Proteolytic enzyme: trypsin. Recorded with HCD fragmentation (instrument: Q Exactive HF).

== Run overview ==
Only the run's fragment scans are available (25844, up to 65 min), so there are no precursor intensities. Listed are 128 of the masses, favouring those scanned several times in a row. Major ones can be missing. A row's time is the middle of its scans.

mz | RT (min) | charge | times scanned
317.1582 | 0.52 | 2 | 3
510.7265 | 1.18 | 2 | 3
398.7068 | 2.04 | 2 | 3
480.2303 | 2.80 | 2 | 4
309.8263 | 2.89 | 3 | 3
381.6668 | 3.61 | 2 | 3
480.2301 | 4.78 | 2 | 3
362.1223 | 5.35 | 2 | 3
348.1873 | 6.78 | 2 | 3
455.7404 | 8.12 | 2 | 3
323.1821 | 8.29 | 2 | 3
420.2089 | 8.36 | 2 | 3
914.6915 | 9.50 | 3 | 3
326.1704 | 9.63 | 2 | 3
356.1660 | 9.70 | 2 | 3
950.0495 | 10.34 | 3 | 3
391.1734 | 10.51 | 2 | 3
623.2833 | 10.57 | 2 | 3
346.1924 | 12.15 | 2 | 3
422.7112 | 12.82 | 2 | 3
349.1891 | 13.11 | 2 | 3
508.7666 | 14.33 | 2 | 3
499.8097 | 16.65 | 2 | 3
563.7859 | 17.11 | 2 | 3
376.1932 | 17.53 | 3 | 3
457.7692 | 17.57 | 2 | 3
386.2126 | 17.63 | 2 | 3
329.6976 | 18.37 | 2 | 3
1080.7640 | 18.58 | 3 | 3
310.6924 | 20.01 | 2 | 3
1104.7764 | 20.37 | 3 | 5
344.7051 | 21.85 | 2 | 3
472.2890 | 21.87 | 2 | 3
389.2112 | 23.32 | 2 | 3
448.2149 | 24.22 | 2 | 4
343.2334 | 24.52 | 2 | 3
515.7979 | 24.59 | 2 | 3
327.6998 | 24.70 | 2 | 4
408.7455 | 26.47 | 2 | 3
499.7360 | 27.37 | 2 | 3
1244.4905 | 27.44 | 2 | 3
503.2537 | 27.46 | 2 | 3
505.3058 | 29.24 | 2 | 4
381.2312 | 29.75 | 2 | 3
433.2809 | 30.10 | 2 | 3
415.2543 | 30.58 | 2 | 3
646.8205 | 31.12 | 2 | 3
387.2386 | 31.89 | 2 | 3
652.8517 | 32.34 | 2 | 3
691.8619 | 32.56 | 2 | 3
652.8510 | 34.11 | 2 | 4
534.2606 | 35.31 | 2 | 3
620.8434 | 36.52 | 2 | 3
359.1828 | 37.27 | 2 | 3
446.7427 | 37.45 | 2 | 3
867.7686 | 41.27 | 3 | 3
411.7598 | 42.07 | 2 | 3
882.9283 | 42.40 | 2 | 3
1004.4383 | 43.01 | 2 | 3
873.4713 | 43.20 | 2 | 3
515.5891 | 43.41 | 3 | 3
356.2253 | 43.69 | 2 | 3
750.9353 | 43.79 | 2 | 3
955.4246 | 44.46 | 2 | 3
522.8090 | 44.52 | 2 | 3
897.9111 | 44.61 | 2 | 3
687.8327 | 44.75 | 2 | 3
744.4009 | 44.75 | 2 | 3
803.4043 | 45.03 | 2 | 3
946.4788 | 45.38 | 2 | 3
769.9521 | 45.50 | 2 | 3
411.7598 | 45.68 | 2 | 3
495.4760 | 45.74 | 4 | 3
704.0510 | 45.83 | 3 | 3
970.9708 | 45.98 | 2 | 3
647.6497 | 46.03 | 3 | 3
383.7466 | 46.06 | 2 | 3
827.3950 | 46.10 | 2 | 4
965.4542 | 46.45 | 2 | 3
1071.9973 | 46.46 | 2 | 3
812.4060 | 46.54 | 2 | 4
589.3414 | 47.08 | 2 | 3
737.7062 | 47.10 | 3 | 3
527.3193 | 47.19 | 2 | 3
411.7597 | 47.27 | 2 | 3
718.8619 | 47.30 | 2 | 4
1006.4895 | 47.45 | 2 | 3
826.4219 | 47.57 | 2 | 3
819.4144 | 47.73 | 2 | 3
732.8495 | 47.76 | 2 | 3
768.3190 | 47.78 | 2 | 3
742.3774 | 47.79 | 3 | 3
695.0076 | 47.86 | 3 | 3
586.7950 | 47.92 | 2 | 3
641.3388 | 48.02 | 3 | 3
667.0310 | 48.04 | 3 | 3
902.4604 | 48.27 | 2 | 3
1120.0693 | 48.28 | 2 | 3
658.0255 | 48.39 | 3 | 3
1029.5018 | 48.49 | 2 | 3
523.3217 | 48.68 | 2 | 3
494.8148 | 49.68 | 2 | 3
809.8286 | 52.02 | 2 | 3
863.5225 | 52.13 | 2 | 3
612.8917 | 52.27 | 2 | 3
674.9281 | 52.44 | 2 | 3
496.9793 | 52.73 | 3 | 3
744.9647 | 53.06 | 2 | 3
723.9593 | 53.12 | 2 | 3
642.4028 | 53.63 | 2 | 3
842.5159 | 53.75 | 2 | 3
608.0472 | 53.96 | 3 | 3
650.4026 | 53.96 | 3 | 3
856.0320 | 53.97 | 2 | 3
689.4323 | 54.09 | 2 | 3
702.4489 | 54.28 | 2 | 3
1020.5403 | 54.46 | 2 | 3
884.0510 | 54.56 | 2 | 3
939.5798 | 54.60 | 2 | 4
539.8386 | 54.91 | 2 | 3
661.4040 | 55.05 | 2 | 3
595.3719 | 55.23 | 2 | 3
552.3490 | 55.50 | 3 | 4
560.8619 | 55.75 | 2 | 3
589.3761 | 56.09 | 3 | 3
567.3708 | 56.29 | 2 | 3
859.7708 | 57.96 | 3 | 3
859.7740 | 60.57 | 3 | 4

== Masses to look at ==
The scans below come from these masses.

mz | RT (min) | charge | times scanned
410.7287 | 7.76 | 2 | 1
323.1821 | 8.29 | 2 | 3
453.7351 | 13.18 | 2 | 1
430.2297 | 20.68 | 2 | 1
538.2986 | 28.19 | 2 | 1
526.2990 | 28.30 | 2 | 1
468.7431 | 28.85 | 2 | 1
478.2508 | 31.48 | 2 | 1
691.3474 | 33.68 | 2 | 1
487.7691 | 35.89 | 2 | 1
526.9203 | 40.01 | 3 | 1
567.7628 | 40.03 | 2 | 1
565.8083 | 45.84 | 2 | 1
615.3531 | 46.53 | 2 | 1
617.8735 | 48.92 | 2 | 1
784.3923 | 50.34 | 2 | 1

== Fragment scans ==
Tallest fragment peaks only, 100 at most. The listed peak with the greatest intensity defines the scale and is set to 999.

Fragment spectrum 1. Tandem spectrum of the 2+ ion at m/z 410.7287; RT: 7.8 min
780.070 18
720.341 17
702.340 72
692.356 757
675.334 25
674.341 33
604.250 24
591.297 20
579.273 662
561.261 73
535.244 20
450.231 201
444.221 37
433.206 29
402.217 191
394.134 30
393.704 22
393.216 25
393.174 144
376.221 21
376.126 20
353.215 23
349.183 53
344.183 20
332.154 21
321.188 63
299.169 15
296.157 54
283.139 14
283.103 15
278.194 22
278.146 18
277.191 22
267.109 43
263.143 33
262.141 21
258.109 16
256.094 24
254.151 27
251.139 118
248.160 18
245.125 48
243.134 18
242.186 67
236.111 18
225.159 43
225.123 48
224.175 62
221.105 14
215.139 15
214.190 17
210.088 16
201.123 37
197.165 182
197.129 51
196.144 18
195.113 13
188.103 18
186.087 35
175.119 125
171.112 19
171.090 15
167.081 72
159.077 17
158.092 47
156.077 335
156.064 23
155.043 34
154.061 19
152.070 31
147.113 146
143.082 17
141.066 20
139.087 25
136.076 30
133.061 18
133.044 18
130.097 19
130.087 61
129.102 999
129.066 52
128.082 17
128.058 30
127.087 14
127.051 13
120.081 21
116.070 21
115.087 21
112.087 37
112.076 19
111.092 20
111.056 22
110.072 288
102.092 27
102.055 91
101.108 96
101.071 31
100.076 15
Peptide call: KLETSSR
Conf.: high, 95%
Marked peaks: [(101.108, "a1"), (102.055, "immonium E"), (112.087, "immonium R-17"), (158.092, "y1-17"), (175.119, "y1"), (214.190, "a2"), (224.175, "b2-18"), (225.159, "b2-17"), (242.186, "b2"), (245.125, "y2-17"), (332.154, "y3-17"), (344.183, "int. LET"), (349.183, "y3"), (353.215, "b3-18"), (402.217, "precursor-17^2"), (433.206, "y4-17"), (450.231, "y4"), (561.261, "y5-18"), (579.273, "y5"), (674.341, "y6-18"), (675.334, "y6-17"), (692.356, "y6")]

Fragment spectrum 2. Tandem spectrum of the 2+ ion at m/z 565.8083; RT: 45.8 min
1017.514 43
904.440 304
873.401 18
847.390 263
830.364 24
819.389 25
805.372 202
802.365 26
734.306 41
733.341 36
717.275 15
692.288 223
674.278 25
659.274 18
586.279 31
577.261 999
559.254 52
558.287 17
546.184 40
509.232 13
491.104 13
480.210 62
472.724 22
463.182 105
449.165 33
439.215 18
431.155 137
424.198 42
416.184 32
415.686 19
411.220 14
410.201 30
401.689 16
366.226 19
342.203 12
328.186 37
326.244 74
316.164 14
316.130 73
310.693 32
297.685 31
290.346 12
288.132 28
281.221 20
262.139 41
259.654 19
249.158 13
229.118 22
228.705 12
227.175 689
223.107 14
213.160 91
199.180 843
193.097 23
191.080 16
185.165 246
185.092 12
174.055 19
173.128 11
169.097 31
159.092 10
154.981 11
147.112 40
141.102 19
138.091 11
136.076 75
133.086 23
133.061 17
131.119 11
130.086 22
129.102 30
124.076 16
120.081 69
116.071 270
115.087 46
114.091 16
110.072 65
Peptide call: LLVIDPW[+31.9898]DK
Conf.: high, 90%
Marked peaks: [(129.102, "y1-18"), (130.086, "y1-17"), (147.112, "y1"), (159.092, "immonium W"), (185.165, "int. LV-28"), (199.180, "a2"), (213.160, "int. LV"), (227.175, "b2"), (229.118, "int. ID"), (262.139, "y2"), (288.132, "int. PW[+31.9898]-28"), (316.130, "int. PW[+31.9898]"), (326.244, "b3"), (328.186, "int. VID"), (431.155, "int. DPW[+31.9898]"), (463.182, "y3-17"), (480.210, "y3"), (546.184, "int. DPW[+31.9898]D"), (559.254, "y4-18"), (577.261, "y4"), (674.278, "y5-18"), (692.288, "y5"), (805.372, "y6"), (904.440, "y7")]

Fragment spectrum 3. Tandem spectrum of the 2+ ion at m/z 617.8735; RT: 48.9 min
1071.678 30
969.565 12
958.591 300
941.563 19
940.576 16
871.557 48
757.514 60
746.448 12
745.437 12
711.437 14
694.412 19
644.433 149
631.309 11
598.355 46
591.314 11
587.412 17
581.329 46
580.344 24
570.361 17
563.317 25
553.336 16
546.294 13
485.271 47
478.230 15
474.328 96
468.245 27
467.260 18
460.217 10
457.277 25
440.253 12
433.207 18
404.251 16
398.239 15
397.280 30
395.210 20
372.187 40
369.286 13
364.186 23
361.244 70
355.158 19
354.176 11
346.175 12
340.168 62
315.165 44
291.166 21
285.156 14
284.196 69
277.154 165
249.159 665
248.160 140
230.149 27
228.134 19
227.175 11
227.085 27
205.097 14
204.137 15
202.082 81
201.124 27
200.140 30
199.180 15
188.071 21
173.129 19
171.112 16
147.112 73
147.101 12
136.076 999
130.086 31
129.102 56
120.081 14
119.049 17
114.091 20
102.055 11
Peptide call: YLSNLGILITK
Conf.: very high, 99%
Marked peaks: [(129.102, "y1-18"), (130.086, "y1-17"), (136.076, "immonium Y"), (147.112, "y1"), (171.112, "int. LG"), (173.129, "int. LS-28"), (199.180, "int. IL-28"), (200.140, "int. NL-28"), (201.124, "int. LS"), (202.082, "int. SN"), (227.175, "int. IL"), (228.134, "int. NL"), (230.149, "y2-18"), (248.160, "y2"), (249.159, "a2"), (277.154, "b2"), (284.196, "int. LGI"), (285.156, "int. NLG"), (315.165, "int. LSN"), (346.175, "b3-18"), (361.244, "y3"), (364.186, "b3"), (372.187, "int. SNLG"), (397.280, "int. LGIL"), (398.239, "int. NLGI"), (460.217, "b4-18"), (474.328, "y4"), (478.230, "b4"), (563.317, "a5"), (587.412, "y5"), (591.314, "b5"), (631.309, "b6-17"), (644.433, "y6"), (757.514, "y7"), (871.557, "y8"), (940.576, "y9-18"), (941.563, "y9-17"), (958.591, "y9"), (1071.678, "y10")]

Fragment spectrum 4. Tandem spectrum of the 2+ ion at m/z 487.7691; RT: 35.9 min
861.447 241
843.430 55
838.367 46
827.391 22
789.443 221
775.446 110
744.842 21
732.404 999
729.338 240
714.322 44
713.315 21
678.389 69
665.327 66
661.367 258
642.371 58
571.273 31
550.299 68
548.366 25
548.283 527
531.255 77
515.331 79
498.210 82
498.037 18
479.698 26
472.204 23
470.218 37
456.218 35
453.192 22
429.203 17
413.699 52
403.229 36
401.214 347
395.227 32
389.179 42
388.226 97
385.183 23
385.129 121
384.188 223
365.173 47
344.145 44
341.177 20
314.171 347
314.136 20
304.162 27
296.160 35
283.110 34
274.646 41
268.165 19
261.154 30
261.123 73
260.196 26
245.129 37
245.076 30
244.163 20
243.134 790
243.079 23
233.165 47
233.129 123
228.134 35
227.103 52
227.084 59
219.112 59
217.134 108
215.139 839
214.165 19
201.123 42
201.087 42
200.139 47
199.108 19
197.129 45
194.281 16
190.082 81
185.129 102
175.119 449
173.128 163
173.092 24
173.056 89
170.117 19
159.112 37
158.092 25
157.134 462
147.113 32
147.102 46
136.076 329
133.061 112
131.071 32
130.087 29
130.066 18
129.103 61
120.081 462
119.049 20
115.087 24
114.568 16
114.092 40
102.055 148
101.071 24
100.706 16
Peptide call: LEAIFPER
Conf.: very high, 99%
Marked peaks: [(102.055, "immonium E"), (120.081, "immonium F"), (157.134, "int. AI-28"), (158.092, "y1-17"), (173.092, "int. EA-28"), (175.119, "y1"), (185.129, "int. AI"), (199.108, "int. PE-28"), (201.087, "int. EA"), (215.139, "a2"), (217.134, "int. FP-28"), (227.103, "int. PE"), (243.134, "b2"), (245.129, "int. FP"), (274.646, "y4^2"), (296.160, "b3-18"), (304.162, "y2"), (314.171, "b3"), (384.188, "y3-17"), (401.214, "y3"), (531.255, "y4-17"), (548.283, "y4"), (661.367, "y5"), (732.404, "y6"), (843.430, "y7-18"), (861.447, "y7")]

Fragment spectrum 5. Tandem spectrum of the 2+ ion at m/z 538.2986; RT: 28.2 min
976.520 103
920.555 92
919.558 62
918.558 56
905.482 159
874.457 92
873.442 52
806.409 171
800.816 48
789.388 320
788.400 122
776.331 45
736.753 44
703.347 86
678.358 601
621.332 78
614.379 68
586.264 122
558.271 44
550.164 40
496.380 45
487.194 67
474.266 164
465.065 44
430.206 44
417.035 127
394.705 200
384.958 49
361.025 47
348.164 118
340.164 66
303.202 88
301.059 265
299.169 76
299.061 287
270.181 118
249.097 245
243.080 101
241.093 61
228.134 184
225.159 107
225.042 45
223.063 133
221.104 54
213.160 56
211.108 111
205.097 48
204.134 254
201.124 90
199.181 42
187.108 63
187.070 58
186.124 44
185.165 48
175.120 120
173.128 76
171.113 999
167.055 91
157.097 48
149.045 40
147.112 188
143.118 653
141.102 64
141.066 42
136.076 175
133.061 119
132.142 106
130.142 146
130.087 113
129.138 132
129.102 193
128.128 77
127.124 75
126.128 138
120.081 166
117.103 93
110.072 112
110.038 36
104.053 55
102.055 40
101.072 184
Peptide call: VAVQGFGNVGK
Conf.: very high, 99%
Marked peaks: [(101.072, "immonium Q"), (120.081, "immonium F"), (129.102, "y1-18"), (130.087, "y1-17"), (143.118, "a2"), (147.112, "y1"), (157.097, "int. VG"), (171.113, "b2"), (186.124, "y2-18"), (187.108, "y2-17"), (204.134, "y2"), (205.097, "int. GF"), (228.134, "int. VQ"), (270.181, "b3"), (299.169, "int. AVQ"), (303.202, "y3"), (474.266, "y5"), (621.332, "y6"), (678.358, "y7"), (789.388, "y8-17"), (806.409, "y8"), (905.482, "y9"), (976.520, "y10")]

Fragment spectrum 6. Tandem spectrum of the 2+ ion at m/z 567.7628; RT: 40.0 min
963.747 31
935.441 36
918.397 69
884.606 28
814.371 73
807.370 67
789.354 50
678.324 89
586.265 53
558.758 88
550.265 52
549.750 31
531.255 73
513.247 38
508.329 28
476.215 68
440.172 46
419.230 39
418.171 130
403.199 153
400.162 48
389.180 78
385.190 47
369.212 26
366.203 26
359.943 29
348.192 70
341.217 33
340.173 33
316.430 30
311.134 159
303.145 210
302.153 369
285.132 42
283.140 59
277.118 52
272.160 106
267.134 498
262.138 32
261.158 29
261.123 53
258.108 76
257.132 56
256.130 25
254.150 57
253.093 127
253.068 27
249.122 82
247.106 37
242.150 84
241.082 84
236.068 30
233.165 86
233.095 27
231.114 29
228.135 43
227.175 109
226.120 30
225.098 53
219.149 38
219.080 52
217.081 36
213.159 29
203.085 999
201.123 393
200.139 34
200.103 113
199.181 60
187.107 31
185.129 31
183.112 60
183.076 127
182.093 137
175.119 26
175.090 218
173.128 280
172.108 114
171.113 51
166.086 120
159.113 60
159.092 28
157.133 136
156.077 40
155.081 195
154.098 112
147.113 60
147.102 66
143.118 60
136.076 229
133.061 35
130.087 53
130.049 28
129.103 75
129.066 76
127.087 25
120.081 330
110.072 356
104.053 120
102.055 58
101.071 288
Peptide call: QAQEFIDHF
Conf.: very high, 99%
Marked peaks: [(101.071, "a1"), (102.055, "immonium E"), (110.072, "immonium H"), (120.081, "immonium F"), (166.086, "y1"), (172.108, "a2"), (182.093, "b2-18"), (183.076, "b2-17"), (200.103, "b2"), (285.132, "y2-18"), (303.145, "y2"), (311.134, "b3-17"), (400.162, "y3-18"), (418.171, "y3"), (476.215, "b8-18^2"), (513.247, "y4-18"), (531.255, "y4"), (558.758, "precursor-18^2"), (586.265, "b5-18"), (678.324, "y5"), (789.354, "y6-18"), (807.370, "y6"), (814.371, "b7-18"), (918.397, "y7-17")]

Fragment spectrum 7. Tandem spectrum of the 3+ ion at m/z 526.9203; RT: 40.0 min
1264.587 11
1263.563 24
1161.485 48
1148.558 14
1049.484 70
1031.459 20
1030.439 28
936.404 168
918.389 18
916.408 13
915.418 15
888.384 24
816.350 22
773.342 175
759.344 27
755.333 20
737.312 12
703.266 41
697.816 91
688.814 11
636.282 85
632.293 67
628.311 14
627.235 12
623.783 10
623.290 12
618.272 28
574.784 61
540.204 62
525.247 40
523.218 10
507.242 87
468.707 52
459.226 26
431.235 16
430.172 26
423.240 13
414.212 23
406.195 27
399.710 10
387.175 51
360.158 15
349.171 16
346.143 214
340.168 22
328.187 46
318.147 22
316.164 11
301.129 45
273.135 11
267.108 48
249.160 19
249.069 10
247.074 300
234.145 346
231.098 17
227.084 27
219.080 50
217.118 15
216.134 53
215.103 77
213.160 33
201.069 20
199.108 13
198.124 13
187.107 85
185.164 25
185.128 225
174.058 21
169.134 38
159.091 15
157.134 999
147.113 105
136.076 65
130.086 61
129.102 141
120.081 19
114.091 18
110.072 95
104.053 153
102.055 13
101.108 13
Peptide call: AIMDVLYHETGDSK
Conf.: very high, 99%
Marked peaks: [(101.108, "immonium K"), (102.055, "immonium E"), (104.053, "immonium M"), (110.072, "immonium H"), (129.102, "y1-18"), (130.086, "y1-17"), (136.076, "immonium Y"), (147.113, "y1"), (157.134, "a2"), (185.128, "b2"), (185.164, "int. VL-28"), (187.107, "int. DV-28"), (213.160, "int. VL"), (215.103, "int. DV"), (216.134, "y2-18"), (217.118, "y2-17"), (219.080, "int. MD-28"), (231.098, "int. ET"), (234.145, "y2"), (247.074, "int. MD"), (267.108, "int. HE"), (273.135, "int. YH-28"), (301.129, "int. YH"), (316.164, "b3"), (328.187, "int. DVL"), (346.143, "int. MDV"), (349.171, "y3"), (360.158, "int. IMD"), (387.175, "y7^2"), (406.195, "y4"), (414.212, "int. LYH"), (430.172, "int. YHE"), (459.226, "int. IMDV"), (468.707, "y8^2"), (507.242, "y5"), (525.247, "y9^2"), (574.784, "y10^2"), (618.272, "y6-18"), (623.290, "y11-18^2"), (623.783, "y11-17^2"), (632.293, "y11^2"), (636.282, "y6"), (688.814, "y12-18^2"), (697.816, "y12^2"), (755.333, "y7-18"), (773.342, "y7"), (918.389, "y8-18"), (936.404, "y8"), (1049.484, "y9"), (1148.558, "y10")]

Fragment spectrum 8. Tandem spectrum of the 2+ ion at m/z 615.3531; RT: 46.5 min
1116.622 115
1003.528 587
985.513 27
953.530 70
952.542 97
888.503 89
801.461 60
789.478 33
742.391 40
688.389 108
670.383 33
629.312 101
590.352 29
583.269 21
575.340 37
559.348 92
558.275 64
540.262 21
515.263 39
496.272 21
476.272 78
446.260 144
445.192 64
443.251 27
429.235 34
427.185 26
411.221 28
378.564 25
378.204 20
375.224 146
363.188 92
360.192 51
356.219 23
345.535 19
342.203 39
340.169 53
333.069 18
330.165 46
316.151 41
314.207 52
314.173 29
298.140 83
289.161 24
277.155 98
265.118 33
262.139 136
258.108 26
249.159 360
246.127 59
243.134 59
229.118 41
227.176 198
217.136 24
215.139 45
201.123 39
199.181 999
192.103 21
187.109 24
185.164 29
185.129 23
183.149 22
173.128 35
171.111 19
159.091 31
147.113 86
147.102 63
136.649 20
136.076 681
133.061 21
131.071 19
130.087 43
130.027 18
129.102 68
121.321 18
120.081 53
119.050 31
Peptide call: IIDSLELALDK
Conf.: very high, 99%
Marked peaks: [(129.102, "y1-18"), (130.087, "y1-17"), (147.113, "y1"), (173.128, "int. SL-28"), (185.129, "int. LA"), (199.181, "a2"), (201.123, "int. SL"), (215.139, "int. LE-28"), (227.176, "b2"), (229.118, "int. ID"), (243.134, "int. LE"), (262.139, "y2"), (298.140, "int. IDS-18"), (314.173, "int. ELA"), (314.207, "a3"), (316.151, "int. IDS"), (330.165, "int. SLE"), (342.203, "b3"), (356.219, "int. LEL"), (375.224, "y3"), (411.221, "b4-18"), (429.235, "b4"), (443.251, "int. SLEL"), (445.192, "int. DSLE"), (446.260, "y4"), (559.348, "y5"), (670.383, "y6-18"), (688.389, "y6"), (801.461, "y7"), (888.503, "y8"), (985.513, "y9-18"), (1003.528, "y9"), (1116.622, "y10")]

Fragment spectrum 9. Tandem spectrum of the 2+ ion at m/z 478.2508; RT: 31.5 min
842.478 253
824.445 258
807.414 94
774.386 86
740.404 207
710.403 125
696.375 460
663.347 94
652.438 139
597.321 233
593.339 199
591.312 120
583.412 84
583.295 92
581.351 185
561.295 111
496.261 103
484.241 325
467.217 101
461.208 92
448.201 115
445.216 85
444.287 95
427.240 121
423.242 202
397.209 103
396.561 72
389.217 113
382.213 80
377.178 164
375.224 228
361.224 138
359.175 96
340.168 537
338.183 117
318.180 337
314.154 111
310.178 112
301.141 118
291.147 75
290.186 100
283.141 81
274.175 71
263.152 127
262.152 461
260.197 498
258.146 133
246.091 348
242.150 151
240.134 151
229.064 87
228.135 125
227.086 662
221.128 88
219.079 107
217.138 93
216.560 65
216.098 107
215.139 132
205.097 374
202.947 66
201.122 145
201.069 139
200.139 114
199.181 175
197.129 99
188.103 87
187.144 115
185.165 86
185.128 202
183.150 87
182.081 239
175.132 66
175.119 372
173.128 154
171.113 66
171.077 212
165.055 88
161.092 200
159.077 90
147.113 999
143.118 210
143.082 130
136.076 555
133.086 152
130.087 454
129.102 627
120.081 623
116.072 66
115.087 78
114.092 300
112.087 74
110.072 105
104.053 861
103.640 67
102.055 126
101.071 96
Peptide call: MNLISSYK
Conf.: very high, 99%
Marked peaks: [(104.053, "immonium M"), (129.102, "y1-18"), (130.087, "y1-17"), (136.076, "immonium Y"), (147.113, "y1"), (229.064, "b2-17"), (246.091, "b2"), (310.178, "y2"), (359.175, "b3"), (397.209, "y3"), (467.217, "y4-17"), (484.241, "y4"), (597.321, "y5"), (710.403, "y6"), (824.445, "y7")]

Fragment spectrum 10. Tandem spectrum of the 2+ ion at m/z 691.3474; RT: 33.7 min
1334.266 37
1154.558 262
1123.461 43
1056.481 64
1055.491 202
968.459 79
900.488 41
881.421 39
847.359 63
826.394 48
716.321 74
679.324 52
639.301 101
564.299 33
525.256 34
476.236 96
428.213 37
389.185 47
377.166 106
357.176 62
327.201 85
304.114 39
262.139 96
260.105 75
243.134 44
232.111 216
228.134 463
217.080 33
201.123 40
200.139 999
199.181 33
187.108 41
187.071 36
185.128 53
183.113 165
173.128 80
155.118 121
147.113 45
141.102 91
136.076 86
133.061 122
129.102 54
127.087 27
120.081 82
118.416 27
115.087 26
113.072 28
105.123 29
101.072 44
Peptide call: NIVSSEIYVDDK
Conf.: very high, 99%
Marked peaks: [(129.102, "y1-18"), (136.076, "immonium Y"), (147.113, "y1"), (187.108, "int. VS"), (200.139, "a2"), (217.080, "int. SE"), (228.134, "b2"), (243.134, "int. EI"), (262.139, "y2"), (304.114, "int. SSE"), (327.201, "b3"), (377.166, "y3"), (476.236, "y4"), (639.301, "y5"), (881.421, "y7"), (968.459, "y8"), (1055.491, "y9"), (1154.558, "y10")]

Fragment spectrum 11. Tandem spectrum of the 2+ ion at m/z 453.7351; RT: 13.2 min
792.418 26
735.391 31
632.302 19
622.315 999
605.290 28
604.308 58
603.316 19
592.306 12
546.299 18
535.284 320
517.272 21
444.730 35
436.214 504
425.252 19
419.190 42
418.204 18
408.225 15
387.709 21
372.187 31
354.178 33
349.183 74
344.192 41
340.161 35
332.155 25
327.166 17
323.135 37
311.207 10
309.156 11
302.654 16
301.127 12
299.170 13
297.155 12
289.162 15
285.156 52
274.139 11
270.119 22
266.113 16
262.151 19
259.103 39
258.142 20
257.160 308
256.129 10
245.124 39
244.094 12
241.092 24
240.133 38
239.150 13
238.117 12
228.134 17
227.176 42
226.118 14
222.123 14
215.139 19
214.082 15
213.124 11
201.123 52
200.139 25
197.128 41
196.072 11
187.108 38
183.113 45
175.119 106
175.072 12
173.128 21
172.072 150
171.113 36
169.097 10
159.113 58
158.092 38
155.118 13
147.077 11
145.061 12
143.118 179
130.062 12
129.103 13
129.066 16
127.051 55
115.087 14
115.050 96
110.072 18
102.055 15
Peptide call: GGGLSVSSSR
Conf.: very high, 99%
Marked peaks: [(115.050, "b2"), (143.118, "int. GL-28"), (147.077, "int. SS-28"), (158.092, "y1-17"), (159.113, "int. SV-28"), (169.097, "int. SV-18"), (171.113, "int. GL"), (172.072, "b3"), (173.128, "int. LS-28"), (175.072, "int. SS"), (175.119, "y1"), (183.113, "int. LS-18"), (187.108, "int. SV"), (201.123, "int. LS"), (228.134, "int. GGL"), (240.133, "int. GLS-18"), (245.124, "y2-17"), (256.129, "int. SVS-18"), (257.160, "a4"), (258.142, "int. GLS"), (262.151, "y2"), (274.139, "int. SVS"), (285.156, "b4"), (302.654, "y6-18^2"), (332.155, "y3-17"), (344.192, "a5"), (349.183, "y3"), (354.178, "b5-18"), (372.187, "b5"), (387.709, "y8-18^2"), (418.204, "y4-18"), (419.190, "y4-17"), (436.214, "y4"), (444.730, "precursor-18^2"), (517.272, "y5-18"), (535.284, "y5"), (604.308, "y6-18"), (605.290, "y6-17"), (622.315, "y6"), (792.418, "y8")]

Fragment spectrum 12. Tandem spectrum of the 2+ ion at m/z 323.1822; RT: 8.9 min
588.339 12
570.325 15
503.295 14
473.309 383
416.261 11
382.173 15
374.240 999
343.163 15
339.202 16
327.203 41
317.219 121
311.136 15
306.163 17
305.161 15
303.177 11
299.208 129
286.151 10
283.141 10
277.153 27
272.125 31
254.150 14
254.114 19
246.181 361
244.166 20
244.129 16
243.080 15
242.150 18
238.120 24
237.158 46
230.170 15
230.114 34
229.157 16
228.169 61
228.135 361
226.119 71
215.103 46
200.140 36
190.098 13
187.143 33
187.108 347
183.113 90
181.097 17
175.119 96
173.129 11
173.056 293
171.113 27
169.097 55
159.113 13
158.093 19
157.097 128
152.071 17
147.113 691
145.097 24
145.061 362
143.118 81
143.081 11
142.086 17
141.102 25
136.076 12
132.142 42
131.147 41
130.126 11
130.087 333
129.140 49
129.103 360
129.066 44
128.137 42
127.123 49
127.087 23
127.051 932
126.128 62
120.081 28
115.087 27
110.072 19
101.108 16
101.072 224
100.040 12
Peptide call: GDVGAVK
Conf.: very high, 99%
Marked peaks: [(101.072, "int. GA-28"), (101.108, "immonium K"), (129.066, "int. GA"), (129.103, "y1-18"), (130.087, "y1-17"), (143.118, "int. AV-28"), (145.061, "a2"), (147.113, "y1"), (157.097, "int. VG"), (171.113, "int. AV"), (173.056, "b2"), (187.108, "int. DV-28"), (215.103, "int. DV"), (228.135, "int. VGA"), (229.157, "y2-17"), (237.158, "y5^2"), (244.129, "a3"), (246.181, "y2"), (254.114, "b3-18"), (272.125, "b3"), (299.208, "y3-18"), (311.136, "b4-18"), (317.219, "y3"), (327.203, "int. VGAV"), (343.163, "int. DVGA"), (374.240, "y4"), (382.173, "b5-18"), (473.309, "y5"), (570.325, "y6-18"), (588.339, "y6")]

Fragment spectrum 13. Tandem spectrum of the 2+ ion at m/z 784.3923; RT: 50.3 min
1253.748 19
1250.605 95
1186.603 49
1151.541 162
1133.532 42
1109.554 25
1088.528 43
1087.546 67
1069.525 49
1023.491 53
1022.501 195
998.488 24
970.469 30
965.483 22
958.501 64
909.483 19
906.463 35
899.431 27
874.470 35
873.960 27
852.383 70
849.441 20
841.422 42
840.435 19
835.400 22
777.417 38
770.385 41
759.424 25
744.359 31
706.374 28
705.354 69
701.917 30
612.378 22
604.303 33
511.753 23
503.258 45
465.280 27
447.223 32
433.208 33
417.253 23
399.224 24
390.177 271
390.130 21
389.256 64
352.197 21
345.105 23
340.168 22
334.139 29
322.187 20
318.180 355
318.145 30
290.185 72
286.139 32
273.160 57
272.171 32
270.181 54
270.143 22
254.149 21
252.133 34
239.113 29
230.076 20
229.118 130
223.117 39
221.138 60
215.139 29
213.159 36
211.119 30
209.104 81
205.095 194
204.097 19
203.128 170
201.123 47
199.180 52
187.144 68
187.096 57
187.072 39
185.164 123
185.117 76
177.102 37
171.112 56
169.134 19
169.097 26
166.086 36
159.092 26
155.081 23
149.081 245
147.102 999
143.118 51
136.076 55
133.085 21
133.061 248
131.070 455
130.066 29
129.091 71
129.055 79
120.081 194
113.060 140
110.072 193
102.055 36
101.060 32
Peptide call: FGIVEGLM[+15.9949]TTIHAY
Conf.: very high, 99%
Marked peaks: [(102.055, "immonium E"), (110.072, "immonium H"), (120.081, "immonium F"), (136.076, "immonium Y"), (177.102, "a2"), (205.095, "b2"), (270.181, "int. GIV"), (286.139, "int. VEG"), (290.185, "a3"), (318.145, "int. GLM[+15.9949]"), (318.180, "b3"), (322.187, "int. IHA"), (352.197, "int. TIH"), (389.256, "a4"), (390.177, "y3"), (399.224, "int. GIVE"), (417.253, "b4"), (503.258, "y4"), (511.753, "y9^2"), (604.303, "y5"), (705.354, "y6"), (852.383, "y7"), (958.501, "y9-64"), (965.483, "y8"), (1022.501, "y9"), (1087.546, "y10-64"), (1133.532, "y10-18"), (1151.541, "y10"), (1186.603, "y11-64"), (1250.605, "y11")]

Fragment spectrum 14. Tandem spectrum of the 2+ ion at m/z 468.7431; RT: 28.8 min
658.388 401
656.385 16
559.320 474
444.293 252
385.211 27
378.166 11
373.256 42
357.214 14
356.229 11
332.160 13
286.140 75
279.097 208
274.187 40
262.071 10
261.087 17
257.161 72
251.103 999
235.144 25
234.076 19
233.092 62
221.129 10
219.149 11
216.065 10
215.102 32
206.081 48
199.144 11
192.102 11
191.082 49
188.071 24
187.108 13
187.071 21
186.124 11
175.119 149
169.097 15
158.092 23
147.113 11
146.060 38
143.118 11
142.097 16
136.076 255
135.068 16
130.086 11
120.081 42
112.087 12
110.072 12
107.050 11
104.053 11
Peptide call: DYVDAVVR
Conf.: very high, 99%
Marked peaks: [(112.087, "immonium R-17"), (136.076, "immonium Y"), (158.092, "y1-17"), (175.119, "y1"), (187.071, "int. DA"), (187.108, "int. VD-28"), (199.144, "int. VV"), (215.102, "int. VD"), (251.103, "a2"), (257.161, "y2-17"), (261.087, "b2-18"), (274.187, "y2"), (279.097, "b2"), (286.140, "int. VDA"), (356.229, "y3-17"), (373.256, "y3"), (378.166, "b3"), (385.211, "int. VDAV"), (444.293, "y4"), (559.320, "y5"), (658.388, "y6")]

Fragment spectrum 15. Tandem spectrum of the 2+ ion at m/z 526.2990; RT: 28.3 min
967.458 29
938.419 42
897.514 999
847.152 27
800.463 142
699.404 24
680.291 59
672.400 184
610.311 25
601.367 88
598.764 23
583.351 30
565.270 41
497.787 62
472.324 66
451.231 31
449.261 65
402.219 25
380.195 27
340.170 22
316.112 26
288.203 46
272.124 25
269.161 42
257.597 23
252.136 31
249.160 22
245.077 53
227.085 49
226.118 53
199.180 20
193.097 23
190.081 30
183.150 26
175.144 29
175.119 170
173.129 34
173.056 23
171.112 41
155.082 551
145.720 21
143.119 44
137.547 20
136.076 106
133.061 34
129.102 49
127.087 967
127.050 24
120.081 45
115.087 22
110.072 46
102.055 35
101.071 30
Peptide call: GPPQAEAILR
Conf.: very high, 99%
Marked peaks: [(101.071, "immonium Q"), (102.055, "immonium E"), (127.087, "a2"), (155.082, "b2"), (175.119, "y1"), (226.118, "int. PQ"), (252.136, "b3"), (272.124, "int. AEA"), (288.203, "y2"), (380.195, "b4"), (449.261, "y8^2"), (451.231, "b5"), (472.324, "y4"), (497.787, "y9^2"), (583.351, "y5-18"), (601.367, "y5"), (672.400, "y6"), (800.463, "y7"), (897.514, "y8")]

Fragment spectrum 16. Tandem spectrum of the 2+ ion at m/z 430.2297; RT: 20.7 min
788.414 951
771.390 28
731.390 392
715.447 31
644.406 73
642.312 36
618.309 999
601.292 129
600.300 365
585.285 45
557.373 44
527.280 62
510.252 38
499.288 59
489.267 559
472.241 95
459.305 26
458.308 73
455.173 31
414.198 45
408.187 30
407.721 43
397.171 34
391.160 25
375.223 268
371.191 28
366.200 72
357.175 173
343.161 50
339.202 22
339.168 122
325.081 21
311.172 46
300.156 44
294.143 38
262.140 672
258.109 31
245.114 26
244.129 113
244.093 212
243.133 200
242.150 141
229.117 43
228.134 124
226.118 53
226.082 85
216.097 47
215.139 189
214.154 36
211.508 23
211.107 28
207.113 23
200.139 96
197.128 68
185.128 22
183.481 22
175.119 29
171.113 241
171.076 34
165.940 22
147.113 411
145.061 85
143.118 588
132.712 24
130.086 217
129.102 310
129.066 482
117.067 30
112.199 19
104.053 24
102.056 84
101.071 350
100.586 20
Peptide call: AGLENLDK
Conf.: very high, 99%
Marked peaks: [(101.071, "a2"), (102.056, "immonium E"), (129.066, "b2"), (129.102, "y1-18"), (130.086, "y1-17"), (143.118, "int. GL-28"), (147.113, "y1"), (171.113, "int. GL"), (200.139, "int. NL-28"), (214.154, "a3"), (215.139, "int. LE-28"), (216.097, "int. EN-28"), (226.082, "int. EN-18"), (228.134, "int. NL"), (229.117, "int. LD"), (242.150, "b3"), (243.133, "int. LE"), (244.093, "int. EN"), (244.129, "y2-18"), (245.114, "y2-17"), (262.140, "y2"), (300.156, "int. GLE"), (339.168, "int. LEN-18"), (343.161, "int. NLD"), (357.175, "int. LEN"), (366.200, "y6^2"), (371.191, "b4"), (375.223, "y3"), (414.198, "int. GLEN"), (472.241, "y4-17"), (489.267, "y4"), (600.300, "y5-18"), (618.309, "y5"), (731.390, "y6"), (771.390, "y7-17"), (788.414, "y7")]

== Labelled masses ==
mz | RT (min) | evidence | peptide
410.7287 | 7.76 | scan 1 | KLETSSR
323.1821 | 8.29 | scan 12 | GDVGAVK
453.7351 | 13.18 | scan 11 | GGGLSVSSSR
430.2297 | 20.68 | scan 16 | AGLENLDK
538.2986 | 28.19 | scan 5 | VAVQGFGNVGK
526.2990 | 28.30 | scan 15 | GPPQAEAILR
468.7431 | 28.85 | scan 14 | DYVDAVVR
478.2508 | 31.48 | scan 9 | MNLISSYK
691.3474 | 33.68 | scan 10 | NIVSSEIYVDDK
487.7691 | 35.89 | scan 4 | LEAIFPER
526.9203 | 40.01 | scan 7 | AIMDVLYHETGDSK
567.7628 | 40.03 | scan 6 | QAQEFIDHF
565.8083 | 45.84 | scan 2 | LLVIDPW[+31.9898]DK
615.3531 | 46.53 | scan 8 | IIDSLELALDK
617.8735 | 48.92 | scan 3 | YLSNLGILITK
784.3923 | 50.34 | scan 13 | FGIVEGLM[+15.9949]TTIHAY